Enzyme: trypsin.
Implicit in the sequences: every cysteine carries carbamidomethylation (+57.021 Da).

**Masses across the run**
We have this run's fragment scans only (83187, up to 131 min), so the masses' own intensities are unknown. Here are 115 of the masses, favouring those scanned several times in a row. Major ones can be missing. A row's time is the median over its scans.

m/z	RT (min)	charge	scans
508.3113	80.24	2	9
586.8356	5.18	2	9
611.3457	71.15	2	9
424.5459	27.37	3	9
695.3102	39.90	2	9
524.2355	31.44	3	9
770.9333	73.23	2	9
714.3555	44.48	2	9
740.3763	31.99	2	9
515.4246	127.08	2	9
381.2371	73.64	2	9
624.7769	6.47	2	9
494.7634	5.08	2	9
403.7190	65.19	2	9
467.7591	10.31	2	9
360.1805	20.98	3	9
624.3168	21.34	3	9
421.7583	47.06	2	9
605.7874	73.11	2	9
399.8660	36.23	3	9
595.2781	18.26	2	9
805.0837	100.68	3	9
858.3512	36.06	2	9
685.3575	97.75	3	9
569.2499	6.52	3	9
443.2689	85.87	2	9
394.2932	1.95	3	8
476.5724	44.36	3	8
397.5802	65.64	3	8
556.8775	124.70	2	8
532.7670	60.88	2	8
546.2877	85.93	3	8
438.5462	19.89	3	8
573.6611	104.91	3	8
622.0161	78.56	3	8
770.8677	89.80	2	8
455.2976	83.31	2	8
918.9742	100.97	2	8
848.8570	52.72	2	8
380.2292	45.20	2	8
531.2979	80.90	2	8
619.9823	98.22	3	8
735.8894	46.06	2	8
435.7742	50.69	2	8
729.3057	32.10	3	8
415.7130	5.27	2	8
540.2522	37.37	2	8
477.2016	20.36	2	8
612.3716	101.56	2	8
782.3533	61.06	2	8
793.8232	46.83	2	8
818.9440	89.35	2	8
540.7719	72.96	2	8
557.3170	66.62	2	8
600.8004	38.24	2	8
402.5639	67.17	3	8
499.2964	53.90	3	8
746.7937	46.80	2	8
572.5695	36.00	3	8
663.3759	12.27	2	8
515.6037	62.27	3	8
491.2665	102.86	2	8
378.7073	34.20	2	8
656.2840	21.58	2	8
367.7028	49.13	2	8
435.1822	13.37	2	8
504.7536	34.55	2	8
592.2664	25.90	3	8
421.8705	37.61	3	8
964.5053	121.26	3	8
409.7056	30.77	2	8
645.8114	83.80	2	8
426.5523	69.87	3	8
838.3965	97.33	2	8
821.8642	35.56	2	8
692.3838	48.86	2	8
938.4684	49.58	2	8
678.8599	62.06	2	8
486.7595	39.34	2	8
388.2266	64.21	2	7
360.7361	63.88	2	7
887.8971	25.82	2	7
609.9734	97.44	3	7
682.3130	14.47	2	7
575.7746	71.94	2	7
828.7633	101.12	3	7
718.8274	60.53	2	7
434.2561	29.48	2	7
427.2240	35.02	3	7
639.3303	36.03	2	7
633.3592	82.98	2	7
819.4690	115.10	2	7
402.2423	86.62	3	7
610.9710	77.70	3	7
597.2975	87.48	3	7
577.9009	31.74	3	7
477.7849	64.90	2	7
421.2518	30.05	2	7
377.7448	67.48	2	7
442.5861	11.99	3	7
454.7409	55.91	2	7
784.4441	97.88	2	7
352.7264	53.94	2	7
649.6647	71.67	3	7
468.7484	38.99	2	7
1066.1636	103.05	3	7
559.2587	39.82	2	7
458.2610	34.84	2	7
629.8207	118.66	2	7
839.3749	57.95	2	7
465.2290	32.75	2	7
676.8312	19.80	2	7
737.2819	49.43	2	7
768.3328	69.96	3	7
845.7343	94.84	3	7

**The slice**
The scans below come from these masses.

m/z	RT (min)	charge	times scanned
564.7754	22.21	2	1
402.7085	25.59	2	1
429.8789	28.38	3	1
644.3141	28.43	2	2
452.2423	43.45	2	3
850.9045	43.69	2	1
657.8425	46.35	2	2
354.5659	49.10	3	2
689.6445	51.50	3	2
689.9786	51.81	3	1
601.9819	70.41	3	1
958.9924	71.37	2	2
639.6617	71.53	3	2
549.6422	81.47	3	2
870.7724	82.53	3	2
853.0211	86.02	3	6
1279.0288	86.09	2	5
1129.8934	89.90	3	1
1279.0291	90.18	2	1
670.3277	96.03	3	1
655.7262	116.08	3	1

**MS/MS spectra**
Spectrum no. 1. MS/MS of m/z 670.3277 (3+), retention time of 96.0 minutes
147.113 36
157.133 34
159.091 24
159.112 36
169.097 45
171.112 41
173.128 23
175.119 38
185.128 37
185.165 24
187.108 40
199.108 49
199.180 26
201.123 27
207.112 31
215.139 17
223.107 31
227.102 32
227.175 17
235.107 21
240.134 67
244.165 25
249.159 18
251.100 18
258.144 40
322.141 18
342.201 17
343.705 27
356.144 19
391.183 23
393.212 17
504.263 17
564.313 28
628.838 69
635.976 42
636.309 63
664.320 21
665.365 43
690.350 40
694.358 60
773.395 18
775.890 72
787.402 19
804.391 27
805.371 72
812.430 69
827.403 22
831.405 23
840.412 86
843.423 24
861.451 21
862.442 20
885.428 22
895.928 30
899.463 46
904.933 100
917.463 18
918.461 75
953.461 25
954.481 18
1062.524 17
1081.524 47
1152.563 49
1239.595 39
Ions assigned:
171.112 a2+
175.119 y1+
199.108 b2+
342.201 internal-EVI
343.705 y5++
356.144 internal-PEE
628.838 y11++
635.976 y16+++
636.309 y16+++ 13C
694.358 y12++
775.890 y13++
831.405 y14-H2O++
840.412 y14++
895.928 y15-H2O++
904.933 y15++
953.461 y16++
Hits:
#1 TPEEYMGEVIGDLNQRR at M+2 0.99

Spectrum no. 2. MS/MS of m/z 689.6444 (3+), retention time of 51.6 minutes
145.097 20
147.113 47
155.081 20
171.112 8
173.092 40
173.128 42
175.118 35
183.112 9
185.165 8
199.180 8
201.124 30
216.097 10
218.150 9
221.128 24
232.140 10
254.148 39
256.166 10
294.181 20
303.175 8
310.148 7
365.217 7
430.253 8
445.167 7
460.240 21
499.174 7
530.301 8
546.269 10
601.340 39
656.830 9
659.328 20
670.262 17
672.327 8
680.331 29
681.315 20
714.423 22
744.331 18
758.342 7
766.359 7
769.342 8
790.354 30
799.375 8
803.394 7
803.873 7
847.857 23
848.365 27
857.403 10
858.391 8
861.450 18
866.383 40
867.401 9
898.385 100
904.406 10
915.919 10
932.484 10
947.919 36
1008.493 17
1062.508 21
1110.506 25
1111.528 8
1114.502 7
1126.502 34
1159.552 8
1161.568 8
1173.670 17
Ions assigned:
145.097 a2+
147.113 y1+
155.081 b2-H2O+
173.092 b2+
183.112 y3++
254.148 b3-H2O+
294.181 y2+
365.217 y3+
790.354 y14++
847.857 y15++
848.365 y15++ 13C
866.383 y16-CH4SO++
898.385 y16++
915.919 y17-CH4SO++
947.919 y17++
1110.506 y10+
Hits:
#1 ATVTDGQM[Oxidation]HPVDSSEMAFK 0.85
#2 ATVTDGQMHPVDSSEM[Oxidation]AFK 0.10
The doubt is over which residue is modified.

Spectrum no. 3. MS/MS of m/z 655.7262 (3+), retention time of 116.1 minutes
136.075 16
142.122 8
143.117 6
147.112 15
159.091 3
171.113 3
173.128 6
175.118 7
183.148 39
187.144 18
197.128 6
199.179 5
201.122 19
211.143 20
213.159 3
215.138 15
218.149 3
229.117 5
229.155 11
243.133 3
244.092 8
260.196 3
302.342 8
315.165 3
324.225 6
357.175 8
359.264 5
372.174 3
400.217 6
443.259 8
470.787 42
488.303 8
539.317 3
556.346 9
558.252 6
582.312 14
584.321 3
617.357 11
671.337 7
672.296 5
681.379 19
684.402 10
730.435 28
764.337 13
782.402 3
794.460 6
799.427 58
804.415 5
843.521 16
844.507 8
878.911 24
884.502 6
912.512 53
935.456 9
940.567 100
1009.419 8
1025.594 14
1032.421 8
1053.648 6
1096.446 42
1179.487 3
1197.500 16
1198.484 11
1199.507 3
Ions assigned:
147.112 y1+
173.128 internal-IS-CO
183.148 internal-LP-CO
201.122 internal-IS
211.143 internal-LP
213.159 internal-VL
215.138 internal-LE-CO
229.117 internal-DI
243.133 internal-LE
244.092 internal-QD
260.196 y2+
315.165 internal-ISN
324.225 internal-ILP
357.175 internal-IQD
359.264 y3+
372.174 internal-LEE
400.217 b7++
443.259 b4+
470.787 y8++
488.303 y4+
539.317 b5-NH3+
556.346 b5+
582.312 internal-PLLEE
681.379 internal-PLLEEV
684.402 b6+
730.435 y6+
782.402 b7-NH3+
799.427 b7+
843.521 y7+
912.512 b8+
940.567 y8+
1025.594 b9+
1053.648 y9+
Hits:
#1 KISNIQDILPLLEEVLK 0.99

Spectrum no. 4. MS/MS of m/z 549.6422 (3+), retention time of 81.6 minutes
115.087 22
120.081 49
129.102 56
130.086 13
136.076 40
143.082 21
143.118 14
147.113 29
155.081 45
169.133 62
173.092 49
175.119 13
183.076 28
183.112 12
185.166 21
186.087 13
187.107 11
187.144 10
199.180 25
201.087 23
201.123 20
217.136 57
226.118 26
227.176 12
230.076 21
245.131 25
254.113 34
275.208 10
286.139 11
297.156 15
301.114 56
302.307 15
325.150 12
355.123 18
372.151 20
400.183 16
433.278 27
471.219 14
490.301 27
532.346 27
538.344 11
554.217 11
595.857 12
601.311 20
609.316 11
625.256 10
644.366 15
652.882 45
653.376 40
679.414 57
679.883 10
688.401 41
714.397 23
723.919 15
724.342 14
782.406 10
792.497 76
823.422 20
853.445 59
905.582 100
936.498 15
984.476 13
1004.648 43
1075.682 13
Ions assigned:
115.087 internal-AA-CO
120.081 imm(F)
129.102 y1-H2O+
130.086 y1-NH3+
143.082 internal-AA
147.113 y1+
173.092 a2+
183.076 b2-H2O+
186.087 internal-AN
199.180 internal-IL-CO
201.087 b2+
227.176 internal-IL
230.076 internal-ND
254.113 b3-H2O+
275.208 y2+
286.139 internal-DAV
301.114 internal-AND
325.150 b4-H2O+
372.151 internal-AAND
400.183 internal-NDAV
433.278 y4+
532.346 y5+
538.344 y10++
554.217 b6-H2O+
595.857 y11++
625.256 b7-H2O+
644.366 y12-NH3++
652.882 y12++
679.414 y6+
679.883 y13-NH3++
688.401 y13++
723.919 y14++
792.497 y7+
905.582 y8+
1004.648 y9+
1075.682 y10+
Hits:
#1 EAAANDAVILFVGTKK 0.99

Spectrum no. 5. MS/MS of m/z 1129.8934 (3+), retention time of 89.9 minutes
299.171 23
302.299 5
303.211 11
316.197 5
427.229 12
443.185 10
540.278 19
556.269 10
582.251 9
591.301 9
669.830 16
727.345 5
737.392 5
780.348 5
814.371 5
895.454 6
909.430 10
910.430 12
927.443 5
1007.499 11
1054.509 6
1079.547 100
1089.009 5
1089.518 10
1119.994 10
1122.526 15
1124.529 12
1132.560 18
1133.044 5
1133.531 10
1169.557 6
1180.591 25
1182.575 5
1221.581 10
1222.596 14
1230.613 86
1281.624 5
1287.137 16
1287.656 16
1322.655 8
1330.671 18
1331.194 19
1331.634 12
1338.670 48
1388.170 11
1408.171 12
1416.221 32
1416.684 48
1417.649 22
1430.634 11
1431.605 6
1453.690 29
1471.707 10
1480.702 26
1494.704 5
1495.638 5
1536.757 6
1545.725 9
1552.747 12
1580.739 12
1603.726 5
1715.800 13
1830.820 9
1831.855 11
Ions assigned:
299.171 b3+
303.211 y2+
427.229 b4+
443.185 internal-NAQE
540.278 y10++
556.269 b5+
669.830 y13++
727.345 b7+
737.392 y6+
814.371 b8+
895.454 y8+
909.430 b9-H2O+
910.430 b9-NH3+
927.443 b9+
1079.547 y10+
1089.009 y20++
1089.518 y20++ 13C
1132.560 y21++
1180.591 y11+
1221.581 y23-H2O++
1230.613 y23++
1281.624 b13+
1287.137 y24++
1330.671 y25++
1338.670 y13+
1388.170 b28-NH3++
1416.221 y27++
1453.690 y14+
1471.707 y28-H2O++
1480.702 y28++
1552.747 y15+
1715.800 y16+
1830.820 y17+
Hits:
#1 INAQEGNSLPVSAFKDYVDGTTPSGTAAYEKR at M+1 0.95

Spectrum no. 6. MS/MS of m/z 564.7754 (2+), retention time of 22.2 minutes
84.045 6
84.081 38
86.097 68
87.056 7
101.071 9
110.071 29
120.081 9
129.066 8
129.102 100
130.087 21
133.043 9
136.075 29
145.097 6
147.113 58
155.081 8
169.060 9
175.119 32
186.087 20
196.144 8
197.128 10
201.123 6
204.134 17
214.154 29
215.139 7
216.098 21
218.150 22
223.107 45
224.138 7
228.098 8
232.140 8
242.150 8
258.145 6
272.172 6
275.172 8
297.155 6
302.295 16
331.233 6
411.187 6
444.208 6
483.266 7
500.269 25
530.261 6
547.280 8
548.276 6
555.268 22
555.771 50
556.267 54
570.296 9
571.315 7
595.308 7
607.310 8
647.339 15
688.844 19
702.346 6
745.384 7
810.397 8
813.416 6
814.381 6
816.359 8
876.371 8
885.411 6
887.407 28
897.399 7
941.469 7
Ions assigned:
84.045 imm(Q-NH3)
84.081 imm(K-NH3)
86.097 imm(L/I)
101.071 a1+
110.071 imm(H)
129.066 internal-AG
129.102 y1-H2O+
130.087 y1-NH3+
147.113 y1+
204.134 y2+
214.154 a2+
224.138 b2-H2O+
242.150 b2+
258.145 y3-NH3+
275.172 y3+
411.187 b4-NH3+
444.208 y9++
483.266 y5+
555.771 parent-H2O++
556.267 parent-NH3++
570.296 y6+
816.359 y8+
887.407 y9+
Hits:
#1 QLADMSHAAGK 0.99

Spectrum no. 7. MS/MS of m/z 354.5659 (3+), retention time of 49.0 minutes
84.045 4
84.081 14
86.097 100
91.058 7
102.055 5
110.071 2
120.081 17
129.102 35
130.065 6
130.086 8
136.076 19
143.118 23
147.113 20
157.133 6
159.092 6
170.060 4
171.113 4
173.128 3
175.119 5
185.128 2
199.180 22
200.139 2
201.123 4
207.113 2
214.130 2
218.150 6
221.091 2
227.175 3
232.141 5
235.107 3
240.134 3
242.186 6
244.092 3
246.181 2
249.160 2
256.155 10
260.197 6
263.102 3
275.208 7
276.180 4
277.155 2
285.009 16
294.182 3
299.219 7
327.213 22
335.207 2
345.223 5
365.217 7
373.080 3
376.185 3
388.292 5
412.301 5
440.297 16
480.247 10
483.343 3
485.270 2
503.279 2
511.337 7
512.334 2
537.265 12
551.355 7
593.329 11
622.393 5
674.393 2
Ions assigned:
84.081 imm(K-NH3)
86.097 imm(L/I)
129.102 y1-H2O+
130.086 y1-NH3+
136.076 imm(Y)
143.118 internal-GL-CO
147.113 y1+
157.133 internal-LA-CO
171.113 internal-GL
185.128 internal-LA
199.180 internal-LL-CO
207.113 internal-AY-CO
214.130 b2+
227.175 internal-LL
235.107 internal-AY
242.186 internal-LK
249.160 internal-YL-CO
275.208 y2+
276.180 y4++
277.155 internal-YL
299.219 a3+
327.213 b3+
388.292 y3+
412.301 a4+
440.297 b4+
483.343 a5+
511.337 b5+
551.355 y4+
622.393 y5+
674.393 b6+
Hits:
#1 RGLLAYLKK 0.99

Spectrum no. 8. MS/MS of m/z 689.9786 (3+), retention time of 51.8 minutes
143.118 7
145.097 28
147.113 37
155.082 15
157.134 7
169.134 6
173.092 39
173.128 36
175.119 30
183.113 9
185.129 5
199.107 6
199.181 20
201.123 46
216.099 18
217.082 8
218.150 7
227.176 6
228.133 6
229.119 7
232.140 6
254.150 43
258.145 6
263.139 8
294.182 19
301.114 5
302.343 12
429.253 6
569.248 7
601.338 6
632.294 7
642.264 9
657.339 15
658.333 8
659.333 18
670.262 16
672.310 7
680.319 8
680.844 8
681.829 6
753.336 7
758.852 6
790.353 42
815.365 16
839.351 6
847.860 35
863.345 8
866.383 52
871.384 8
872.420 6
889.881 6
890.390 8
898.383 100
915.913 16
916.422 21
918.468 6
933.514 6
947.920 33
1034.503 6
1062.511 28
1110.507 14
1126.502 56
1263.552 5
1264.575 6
Ions assigned:
145.097 a2+
147.113 y1+
155.082 b2-H2O+
173.092 b2+
173.128 internal-TV-CO
183.113 y3++
201.123 internal-TV
217.082 internal-TD
254.150 b3-H2O+
294.182 y2+
301.114 internal-DGQ
632.294 y11++
753.336 y13-NH3++
790.353 y14++
815.365 y7+
839.351 y15-NH3++
847.860 y15++
866.383 y8-CH4SO+
889.881 y16-NH3++
890.390 y16-NH3++ 13C
898.383 y16++
915.913 y17-CH4SO++
916.422 y17-CH4SO++ 13C
947.920 y17++
1062.511 y10-CH4SO+
1126.502 y10+
1263.552 y11+
Hits:
#1 ATVTDGQMHPVDSSEM[Oxidation]AFK at M+1 0.99

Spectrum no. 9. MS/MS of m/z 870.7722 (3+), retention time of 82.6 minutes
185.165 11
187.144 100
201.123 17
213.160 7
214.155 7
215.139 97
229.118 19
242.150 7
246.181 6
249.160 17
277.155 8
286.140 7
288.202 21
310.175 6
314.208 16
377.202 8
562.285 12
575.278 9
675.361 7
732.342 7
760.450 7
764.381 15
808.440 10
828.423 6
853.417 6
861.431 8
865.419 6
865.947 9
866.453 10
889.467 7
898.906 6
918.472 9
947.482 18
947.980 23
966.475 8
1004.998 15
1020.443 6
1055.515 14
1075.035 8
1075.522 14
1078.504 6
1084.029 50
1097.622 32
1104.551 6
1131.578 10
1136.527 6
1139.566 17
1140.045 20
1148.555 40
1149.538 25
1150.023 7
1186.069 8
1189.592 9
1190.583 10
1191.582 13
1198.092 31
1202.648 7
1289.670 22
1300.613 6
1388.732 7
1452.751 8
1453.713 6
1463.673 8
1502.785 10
Ions assigned:
185.165 internal-LV-CO
187.144 a2+
201.123 internal-VE-CO
213.160 internal-LV
215.139 b2+
229.118 internal-VE
286.140 internal-VEG
314.208 b3+
377.202 y3+
562.285 y5+
675.361 y6+
808.440 y15++
865.947 y16++
866.453 y16++ 13C
889.467 y8+
947.482 y17++
947.980 y17++ 13C
1004.998 y18++
1055.515 y19++
1075.035 y20-H2O++
1075.522 y20-NH3++
1084.029 y20++
1131.578 y10+
1139.566 y21-H2O++
1140.045 y21-NH3++
1148.555 y21++
1189.592 y22-NH3++
1198.092 y22++
1202.648 y11+
1289.670 y12+
1388.732 y13+
1502.785 y14+
Hits:
#1 TLVEGTDYDLNVSANKDVINATEK at M+1 0.99

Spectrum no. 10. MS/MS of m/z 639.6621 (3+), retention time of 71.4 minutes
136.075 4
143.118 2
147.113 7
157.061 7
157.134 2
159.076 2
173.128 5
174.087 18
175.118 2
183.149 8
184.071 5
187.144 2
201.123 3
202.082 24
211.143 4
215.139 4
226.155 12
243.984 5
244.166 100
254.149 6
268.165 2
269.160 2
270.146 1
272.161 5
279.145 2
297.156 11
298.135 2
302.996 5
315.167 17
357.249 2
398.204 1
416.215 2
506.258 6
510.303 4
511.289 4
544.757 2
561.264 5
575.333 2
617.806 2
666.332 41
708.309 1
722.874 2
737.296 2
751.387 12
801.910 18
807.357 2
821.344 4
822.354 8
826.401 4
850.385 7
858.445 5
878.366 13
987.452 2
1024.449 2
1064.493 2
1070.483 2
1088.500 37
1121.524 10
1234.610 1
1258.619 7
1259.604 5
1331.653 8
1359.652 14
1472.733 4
Ions assigned:
147.113 y1+
159.076 internal-TG
173.128 internal-SL-CO
174.087 a2+
183.149 internal-LP-CO
184.071 b2-H2O+
187.144 internal-LT-CO
201.123 internal-SL
202.082 b2+
211.143 internal-LP
215.139 internal-LT
226.155 y2-H2O+
244.166 y2+
254.149 internal-LTG-H2O
268.165 internal-GLP
272.161 internal-LTG
297.156 b3-H2O+
298.135 b3-NH3+
315.167 b3+
398.204 b4-H2O+
416.215 b4+
506.258 y4+
510.303 internal-PIGGGK
561.264 y12++
617.806 y13++
666.332 y14++
722.874 y15++
751.387 y16++
801.910 y17++
822.354 y8+
858.445 y18++
1064.493 y11+
1121.524 y12+
1234.610 y13+
1331.653 y14+
Hits:
#1 NSLTGLPIGGGKGGSN[Deamidated]FDPK 0.95

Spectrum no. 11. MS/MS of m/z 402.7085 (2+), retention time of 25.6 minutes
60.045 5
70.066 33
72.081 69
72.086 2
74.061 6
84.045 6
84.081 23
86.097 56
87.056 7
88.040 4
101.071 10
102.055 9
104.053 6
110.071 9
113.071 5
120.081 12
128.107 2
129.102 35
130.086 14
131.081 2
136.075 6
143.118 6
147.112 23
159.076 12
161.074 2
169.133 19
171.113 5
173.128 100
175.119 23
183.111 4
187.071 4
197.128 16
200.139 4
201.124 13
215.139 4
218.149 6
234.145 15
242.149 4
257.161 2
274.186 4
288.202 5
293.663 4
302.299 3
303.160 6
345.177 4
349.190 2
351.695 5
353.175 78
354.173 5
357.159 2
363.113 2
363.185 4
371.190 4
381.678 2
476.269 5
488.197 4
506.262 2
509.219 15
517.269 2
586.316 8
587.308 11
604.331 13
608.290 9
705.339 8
Ions assigned:
70.066 imm(P)
72.081 imm(V)
84.081 imm(K-NH3)
104.053 imm(M)
129.102 y1-H2O+
130.086 y1-NH3+
147.112 y1+
169.133 a2+
197.128 b2+
200.139 y2-H2O+
201.124 y2-NH3+
218.149 y2+
349.190 y3+
353.175 y6++
357.159 internal-PVC
363.113 internal-CMA
488.197 internal-PVCM
509.219 y4+
608.290 y5+
705.339 y6+
Hits:
#1 VPVCMAK 0.95

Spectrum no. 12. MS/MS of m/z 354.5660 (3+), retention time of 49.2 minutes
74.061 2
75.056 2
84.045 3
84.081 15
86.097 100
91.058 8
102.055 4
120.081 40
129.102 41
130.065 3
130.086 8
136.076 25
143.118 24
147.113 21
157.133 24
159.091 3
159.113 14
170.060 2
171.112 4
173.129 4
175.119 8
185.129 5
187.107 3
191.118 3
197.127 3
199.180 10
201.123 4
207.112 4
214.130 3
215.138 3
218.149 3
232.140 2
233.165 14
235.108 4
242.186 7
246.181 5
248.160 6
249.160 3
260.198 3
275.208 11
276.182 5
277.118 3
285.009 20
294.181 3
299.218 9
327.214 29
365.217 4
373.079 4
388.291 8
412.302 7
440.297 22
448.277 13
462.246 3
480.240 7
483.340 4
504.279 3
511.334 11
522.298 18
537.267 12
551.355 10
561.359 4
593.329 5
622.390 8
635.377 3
Same precursor as scan 7 and at about the same time. The peaks in common include scan 7's b4+, b5+, y1+, y2+, y3+, y4+, y4++ and y5+.
Ions assigned:
74.061 y1++
84.081 imm(K-NH3)
86.097 imm(L/I)
129.102 y1-H2O+
130.086 y1-NH3+
136.076 imm(Y)
143.118 internal-GL-CO
147.113 y1+
157.133 internal-LA-CO
171.112 internal-GL
185.129 internal-LA
207.112 internal-AY-CO
214.130 b2+
235.108 internal-AY
242.186 internal-LK
275.208 y2+
276.182 y4++
299.218 a3+
327.214 b3+
388.291 y3+
412.302 a4+
440.297 b4+
483.340 a5+
511.334 b5+
551.355 y4+
622.390 y5+
Hits:
#1 RGLLAYLKK 0.99

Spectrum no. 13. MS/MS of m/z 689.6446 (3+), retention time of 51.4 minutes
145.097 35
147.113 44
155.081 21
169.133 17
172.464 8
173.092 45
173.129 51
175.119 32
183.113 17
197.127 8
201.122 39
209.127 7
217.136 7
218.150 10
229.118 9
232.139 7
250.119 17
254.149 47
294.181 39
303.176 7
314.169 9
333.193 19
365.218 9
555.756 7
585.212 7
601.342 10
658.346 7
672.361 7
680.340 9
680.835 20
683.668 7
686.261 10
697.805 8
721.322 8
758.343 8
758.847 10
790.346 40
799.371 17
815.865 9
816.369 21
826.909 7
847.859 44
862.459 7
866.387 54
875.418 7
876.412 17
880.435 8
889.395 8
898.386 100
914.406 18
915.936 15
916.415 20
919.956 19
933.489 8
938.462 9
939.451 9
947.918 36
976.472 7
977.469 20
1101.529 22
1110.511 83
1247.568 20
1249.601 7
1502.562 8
The same precursor as scan 2 and at about the same time. Recurring here: scan 2's y2+, y3+, y3++, y10+, y14++, y15++, y16++ and y17++.
Ions assigned:
145.097 a2+
147.113 y1+
155.081 b2-H2O+
169.133 internal-PV-CO
173.092 b2+
173.129 internal-TV-CO
183.113 y3++
197.127 internal-PV
201.122 internal-TV
254.149 b3-H2O+
294.181 y2+
365.218 y3+
555.756 y10++
697.805 y12++
758.343 y14-CH4SO++
758.847 y14-CH4SO++ 13C
790.346 y14++
799.371 y7+
815.865 y15-CH4SO++
847.859 y15++
866.387 y16-CH4SO++
898.386 y16++
947.918 y17++
1110.511 y10+
1247.568 y11+
Hits:
#1 ATVTDGQM[Oxidation]HPVDSSEMAFK 0.99

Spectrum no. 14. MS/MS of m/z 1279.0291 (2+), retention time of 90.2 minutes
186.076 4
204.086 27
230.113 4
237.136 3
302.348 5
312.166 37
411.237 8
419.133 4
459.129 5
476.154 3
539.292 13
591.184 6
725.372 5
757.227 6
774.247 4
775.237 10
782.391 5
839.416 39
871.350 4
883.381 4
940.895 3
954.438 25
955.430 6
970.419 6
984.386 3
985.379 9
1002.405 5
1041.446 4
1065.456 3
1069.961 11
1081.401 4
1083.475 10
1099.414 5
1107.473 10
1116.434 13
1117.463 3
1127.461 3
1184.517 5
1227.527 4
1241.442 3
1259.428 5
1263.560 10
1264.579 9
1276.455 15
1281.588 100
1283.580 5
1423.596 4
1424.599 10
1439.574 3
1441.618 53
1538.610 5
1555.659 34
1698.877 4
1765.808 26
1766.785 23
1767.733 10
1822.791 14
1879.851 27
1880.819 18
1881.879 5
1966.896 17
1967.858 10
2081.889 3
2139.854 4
Ions assigned:
237.136 internal-VH
312.166 y3+
411.237 y4+
419.133 b4+
459.129 b5-NH3+
476.154 b5+
539.292 y5+
591.184 b6+
725.372 y6+
774.247 b9-H2O+
775.237 b9-NH3+
782.391 y7+
839.416 y8+
954.438 y9+
984.386 b11-H2O+
985.379 b11-NH3+
1002.405 b11+
1041.446 y20++
1065.456 y10-H2O+
1069.961 y21++
1083.475 y10+
1099.414 b12-NH3+
1116.434 b12+
1184.517 y11+
1259.428 b13-NH3+
1263.560 y12-H2O+
1264.579 y12-NH3+
1276.455 b13+
1281.588 y12+
1423.596 y13-H2O+
1424.599 y13-NH3+
1441.618 y13+
1538.610 y14-NH3+
1555.659 y14+
1765.808 y16+
1822.791 y17+
1879.851 y18+
1966.896 y19+
2081.889 y20+
Hits:
#1 SGCNGDSGGPLNCPTEDGGWQVHGV 0.99

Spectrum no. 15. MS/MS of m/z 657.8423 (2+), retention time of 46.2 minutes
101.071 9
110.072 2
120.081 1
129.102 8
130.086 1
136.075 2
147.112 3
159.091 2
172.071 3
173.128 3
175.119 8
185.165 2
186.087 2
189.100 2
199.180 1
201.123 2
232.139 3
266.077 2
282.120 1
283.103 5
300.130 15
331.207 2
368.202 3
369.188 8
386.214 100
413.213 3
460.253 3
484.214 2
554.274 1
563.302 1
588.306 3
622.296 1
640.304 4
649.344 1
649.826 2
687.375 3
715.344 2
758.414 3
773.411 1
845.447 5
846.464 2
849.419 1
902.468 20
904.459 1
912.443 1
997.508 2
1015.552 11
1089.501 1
Ions assigned:
101.071 imm(Q)
172.071 b2+
175.119 y1+
232.139 y2+
282.120 b3-H2O+
283.103 b3-NH3+
300.130 b3+
331.207 y3+
413.213 b4+
460.253 y4+
563.302 y11-H2O++
588.306 y5+
687.375 y6+
758.414 y7+
845.447 y8+
902.468 y9+
1015.552 y10+
Hits:
#1 NGQLGSAVQEVGR 0.99

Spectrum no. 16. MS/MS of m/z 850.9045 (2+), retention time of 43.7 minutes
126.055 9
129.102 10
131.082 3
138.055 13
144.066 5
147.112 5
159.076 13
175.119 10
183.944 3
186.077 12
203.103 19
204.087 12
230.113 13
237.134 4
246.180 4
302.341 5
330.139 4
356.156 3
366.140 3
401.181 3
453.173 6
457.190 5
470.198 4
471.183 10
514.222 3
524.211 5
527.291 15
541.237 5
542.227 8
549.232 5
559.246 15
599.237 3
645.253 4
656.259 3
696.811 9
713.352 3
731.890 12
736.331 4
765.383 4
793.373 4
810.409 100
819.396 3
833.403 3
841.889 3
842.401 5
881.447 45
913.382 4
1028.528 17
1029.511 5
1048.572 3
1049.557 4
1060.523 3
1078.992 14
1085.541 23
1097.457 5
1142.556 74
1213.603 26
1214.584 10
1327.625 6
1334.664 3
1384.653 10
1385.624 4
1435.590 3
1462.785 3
Ions assigned:
131.082 a2+
159.076 b2+
203.103 y2+
230.113 b3+
330.139 internal-ASGN
356.156 b5-H2O+
470.198 b6-H2O+
471.183 b6-NH3+
527.291 y5+
541.237 b7-H2O+
542.227 b7-NH3+
559.246 b7+
599.237 b8-NH3+
656.259 b9-NH3+
713.352 y7+
793.373 y8-NH3+
810.409 y8+
841.889 parent-H2O++
842.401 parent-NH3++
881.447 y9+
1028.528 y10+
1085.541 y11+
1142.556 y12+
1213.603 y13+
1327.625 y14+
1384.653 y15+
Hits:
#1 SAASGNAGGFAPADRPAPS 0.99

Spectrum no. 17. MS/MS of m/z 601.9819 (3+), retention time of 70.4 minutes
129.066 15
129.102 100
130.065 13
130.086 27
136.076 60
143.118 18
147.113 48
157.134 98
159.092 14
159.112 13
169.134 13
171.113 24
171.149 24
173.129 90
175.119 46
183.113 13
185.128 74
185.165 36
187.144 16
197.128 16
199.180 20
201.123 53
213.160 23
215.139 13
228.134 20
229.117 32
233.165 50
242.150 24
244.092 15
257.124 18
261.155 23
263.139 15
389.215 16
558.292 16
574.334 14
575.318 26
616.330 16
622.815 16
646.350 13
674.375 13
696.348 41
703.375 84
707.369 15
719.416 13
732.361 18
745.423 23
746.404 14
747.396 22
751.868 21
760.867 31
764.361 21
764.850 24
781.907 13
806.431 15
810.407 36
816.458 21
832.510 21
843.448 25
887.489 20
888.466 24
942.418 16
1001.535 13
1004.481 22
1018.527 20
Ions assigned:
157.134 a2+
175.119 y1+
185.128 b2+
389.215 y3+
558.292 y9++
622.815 y10++
696.348 y11++
751.868 y12-H2O++
760.867 y12++
810.407 y13++
888.466 y7+
1001.535 y8+
Hits:
#1 ALVEFENLDQKQVDR 0.99

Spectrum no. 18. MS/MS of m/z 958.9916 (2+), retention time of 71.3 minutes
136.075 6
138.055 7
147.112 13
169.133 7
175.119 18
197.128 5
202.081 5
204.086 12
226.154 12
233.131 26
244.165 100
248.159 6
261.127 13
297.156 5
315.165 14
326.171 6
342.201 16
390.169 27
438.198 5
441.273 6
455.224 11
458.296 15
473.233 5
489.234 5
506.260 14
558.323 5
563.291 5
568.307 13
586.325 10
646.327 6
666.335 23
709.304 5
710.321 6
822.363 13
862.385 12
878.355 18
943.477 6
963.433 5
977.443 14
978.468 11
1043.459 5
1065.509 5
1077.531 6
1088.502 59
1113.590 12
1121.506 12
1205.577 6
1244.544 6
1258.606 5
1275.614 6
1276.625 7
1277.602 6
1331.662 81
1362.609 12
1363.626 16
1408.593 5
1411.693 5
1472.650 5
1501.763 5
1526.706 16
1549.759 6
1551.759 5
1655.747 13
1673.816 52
The same neutral mass as scan 10, in a different charge state and at about the same time. Shared peaks include scan 10's b3+, y1+, y2+, y4+, y8+, y12+, y14+ and y14++.
Ions assigned:
147.112 y1+
202.081 b2+
226.154 y2-H2O+
244.165 y2+
297.156 b3-H2O+
315.165 b3+
455.224 b5-H2O+
473.233 b5+
489.234 y4-NH3+
506.260 y4+
558.323 a6+
568.307 b6-H2O+
586.325 b6+
666.335 y14++
822.363 y8+
1121.506 y12+
1331.662 y14+
1411.693 b16+
1501.763 y16+
1673.816 b18+
Hits:
#1 NSLTGLPIGGGKGGSN[Deamidated]FDPK 0.98

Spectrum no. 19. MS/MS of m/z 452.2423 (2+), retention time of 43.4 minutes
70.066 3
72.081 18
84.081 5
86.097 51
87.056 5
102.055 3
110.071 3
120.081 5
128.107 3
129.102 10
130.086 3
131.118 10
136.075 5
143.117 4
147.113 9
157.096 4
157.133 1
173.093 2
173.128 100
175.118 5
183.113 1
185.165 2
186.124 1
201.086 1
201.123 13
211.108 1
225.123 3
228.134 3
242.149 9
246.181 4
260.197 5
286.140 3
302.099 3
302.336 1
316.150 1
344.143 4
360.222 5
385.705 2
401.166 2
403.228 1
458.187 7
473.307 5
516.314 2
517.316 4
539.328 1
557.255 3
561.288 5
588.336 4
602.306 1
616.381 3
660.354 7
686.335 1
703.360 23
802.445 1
Ions assigned:
72.081 imm(V)
84.081 imm(K-NH3)
86.097 imm(L/I)
87.056 imm(N)
129.102 y1-H2O+
130.086 y1-NH3+
147.113 y1+
173.128 a2+
183.113 b2-H2O+
201.123 b2+
228.134 internal-IN
246.181 y2+
316.150 b3+
344.143 internal-IDD
360.222 y3+
458.187 internal-DDIN
473.307 y4+
588.336 y5+
686.335 y6-NH3+
703.360 y6+
Hits:
#1 SIDDINVK 0.95

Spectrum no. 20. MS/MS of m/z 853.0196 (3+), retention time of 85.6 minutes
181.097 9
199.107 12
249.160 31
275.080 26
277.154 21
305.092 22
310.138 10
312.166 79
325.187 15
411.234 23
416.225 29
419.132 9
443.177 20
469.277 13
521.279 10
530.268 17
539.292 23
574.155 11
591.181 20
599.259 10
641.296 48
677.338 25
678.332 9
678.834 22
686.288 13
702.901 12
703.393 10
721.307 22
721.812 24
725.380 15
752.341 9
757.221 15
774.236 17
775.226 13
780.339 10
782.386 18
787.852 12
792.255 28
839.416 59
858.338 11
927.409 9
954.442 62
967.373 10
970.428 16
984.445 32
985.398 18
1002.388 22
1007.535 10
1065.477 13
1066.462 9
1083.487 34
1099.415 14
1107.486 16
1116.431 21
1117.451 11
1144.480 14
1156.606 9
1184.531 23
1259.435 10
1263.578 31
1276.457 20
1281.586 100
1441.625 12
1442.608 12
The same neutral mass as scan 14, at another charge, but 5 min earlier. The peaks in common include that scan's y6+, y7+, y8+, y9+, y10+, y11+, y12+ and y13+.
Ions assigned:
181.097 internal-PT-H2O
199.107 internal-PT
275.080 internal-CN
305.092 b3+
312.166 y3+
325.187 internal-PLN
411.234 y4+
419.132 b4+
443.177 internal-PTED
539.292 y5+
574.155 b6-NH3+
591.181 b6+
641.296 y12++
721.307 y13++
721.812 y13++ 13C
725.380 y6+
774.236 b9-H2O+
775.226 b9-NH3+
782.386 y7+
792.255 b9+
839.416 y8+
954.442 y9+
1002.388 b11+
1065.477 y10-H2O+
1066.462 y10-NH3+
1083.487 y10+
1099.415 b12-NH3+
1116.431 b12+
1184.531 y11+
1259.435 b13-NH3+
1263.578 y12-H2O+
1276.457 b13+
1281.586 y12+
1441.625 y13+
Hits:
#1 SGCNGDSGGPLNCPTEDGGWQVHGV 0.99

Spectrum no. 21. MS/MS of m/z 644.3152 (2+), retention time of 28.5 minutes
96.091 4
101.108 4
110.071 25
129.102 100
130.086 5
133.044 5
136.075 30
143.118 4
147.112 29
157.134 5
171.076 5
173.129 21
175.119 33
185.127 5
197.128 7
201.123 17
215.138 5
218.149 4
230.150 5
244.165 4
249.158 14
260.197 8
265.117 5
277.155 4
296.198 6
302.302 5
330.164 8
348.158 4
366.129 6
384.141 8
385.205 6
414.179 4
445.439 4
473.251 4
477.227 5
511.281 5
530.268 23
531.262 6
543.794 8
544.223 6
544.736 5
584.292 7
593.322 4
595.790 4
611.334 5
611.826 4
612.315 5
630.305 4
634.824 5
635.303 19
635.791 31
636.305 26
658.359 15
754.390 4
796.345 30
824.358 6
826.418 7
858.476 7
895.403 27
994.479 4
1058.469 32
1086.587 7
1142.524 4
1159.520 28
Ions assigned:
101.108 a1+
133.044 imm(C(cam))
136.075 imm(Y)
175.119 y1+
230.150 b2+
635.303 parent-H2O++
635.791 parent-NH3++
636.305 y5+
796.345 y6+
895.403 y7+
1058.469 y8+
1159.520 y9+
Hits:
#1 KTYVCTSCLR 0.99

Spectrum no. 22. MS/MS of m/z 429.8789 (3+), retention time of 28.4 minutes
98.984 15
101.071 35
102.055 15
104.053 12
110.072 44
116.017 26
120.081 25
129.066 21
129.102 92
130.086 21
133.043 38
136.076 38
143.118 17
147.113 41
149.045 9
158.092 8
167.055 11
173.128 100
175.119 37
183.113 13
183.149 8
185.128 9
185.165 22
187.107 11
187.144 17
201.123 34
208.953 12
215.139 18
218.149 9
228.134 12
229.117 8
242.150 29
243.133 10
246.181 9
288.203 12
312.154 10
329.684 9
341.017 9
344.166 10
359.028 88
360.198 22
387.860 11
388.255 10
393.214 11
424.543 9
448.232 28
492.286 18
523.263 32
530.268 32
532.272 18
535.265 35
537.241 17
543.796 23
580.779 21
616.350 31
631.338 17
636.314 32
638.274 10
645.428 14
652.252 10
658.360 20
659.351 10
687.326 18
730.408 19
Ions assigned:
133.043 imm(C(cam))
136.076 imm(Y)
158.092 y1-NH3+
175.119 y1+
288.203 y2+
393.214 b3+
448.232 y3+
492.286 b4+
535.265 y4+
636.314 y5+
Hits:
#1 KTYVCTSCLR 0.99

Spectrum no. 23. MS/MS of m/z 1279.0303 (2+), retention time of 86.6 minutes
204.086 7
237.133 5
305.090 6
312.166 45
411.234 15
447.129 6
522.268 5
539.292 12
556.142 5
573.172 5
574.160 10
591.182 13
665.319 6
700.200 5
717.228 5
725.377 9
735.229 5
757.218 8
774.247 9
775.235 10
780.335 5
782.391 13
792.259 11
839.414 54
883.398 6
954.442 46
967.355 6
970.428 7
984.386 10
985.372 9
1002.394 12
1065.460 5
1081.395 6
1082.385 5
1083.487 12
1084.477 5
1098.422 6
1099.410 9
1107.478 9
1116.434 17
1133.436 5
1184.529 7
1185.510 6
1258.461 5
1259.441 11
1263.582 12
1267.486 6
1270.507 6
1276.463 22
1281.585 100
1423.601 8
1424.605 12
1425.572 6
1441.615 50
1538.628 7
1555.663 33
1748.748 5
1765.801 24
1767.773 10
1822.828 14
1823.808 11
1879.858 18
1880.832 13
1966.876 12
The same precursor as scan 14, but 4 min earlier. The peaks in common include scan 14's y11+, y12+, y13+, y14+, y16+, y17+, y18+ and y19+.
Ions assigned:
237.133 internal-VH
305.090 b3+
312.166 y3+
411.234 y4+
447.129 internal-CNGD
522.268 y5-NH3+
539.292 y5+
573.172 b6-H2O+
574.160 b6-NH3+
591.182 b6+
717.228 b8-H2O+
725.377 y6+
735.229 b8+
774.247 b9-H2O+
775.235 b9-NH3+
782.391 y7+
792.259 b9+
839.414 y8+
883.398 y16++
954.442 y9+
984.386 b11-H2O+
985.372 b11-NH3+
1002.394 b11+
1065.460 y10-H2O+
1083.487 y10+
1098.422 b12-H2O+
1099.410 b12-NH3+
1116.434 b12+
1184.529 y11+
1258.461 b13-H2O+
1259.441 b13-NH3+
1263.582 y12-H2O+
1270.507 parent-NH3++
1276.463 b13+
1281.585 y12+
1423.601 y13-H2O+
1424.605 y13-NH3+
1441.615 y13+
1538.628 y14-NH3+
1555.663 y14+
1748.748 y16-NH3+
1765.801 y16+
1822.828 y17+
1879.858 y18+
1966.876 y19+
Hits:
#1 SGCNGDSGGPLNCPTEDGGWQVHGV 0.99

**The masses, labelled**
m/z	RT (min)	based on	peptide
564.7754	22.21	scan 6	QLADMSHAAGK
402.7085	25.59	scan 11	VPVCMAK
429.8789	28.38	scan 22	KTYVCTSCLR
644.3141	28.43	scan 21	KTYVCTSCLR
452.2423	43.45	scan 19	SIDDINVK
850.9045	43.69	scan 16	SAASGNAGGFAPADRPAPS
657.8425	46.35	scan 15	NGQLGSAVQEVGR
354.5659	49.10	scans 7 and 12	RGLLAYLKK
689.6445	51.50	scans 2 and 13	ATVTDGQM[Oxidation]HPVDSSEMAFK
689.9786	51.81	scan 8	ATVTDGQMHPVDSSEM[Oxidation]AFK at M+1
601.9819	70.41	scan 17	ALVEFENLDQKQVDR
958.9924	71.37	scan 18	NSLTGLPIGGGKGGSN[Deamidated]FDPK
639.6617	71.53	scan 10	NSLTGLPIGGGKGGSN[Deamidated]FDPK
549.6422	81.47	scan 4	EAAANDAVILFVGTKK
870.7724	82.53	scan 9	TLVEGTDYDLNVSANKDVINATEK at M+1
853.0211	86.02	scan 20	SGCNGDSGGPLNCPTEDGGWQVHGV
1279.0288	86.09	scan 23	SGCNGDSGGPLNCPTEDGGWQVHGV
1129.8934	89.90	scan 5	INAQEGNSLPVSAFKDYVDGTTPSGTAAYEKR at M+1
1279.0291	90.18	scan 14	SGCNGDSGGPLNCPTEDGGWQVHGV
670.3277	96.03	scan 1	TPEEYMGEVIGDLNQRR at M+2
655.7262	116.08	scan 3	KISNIQDILPLLEEVLK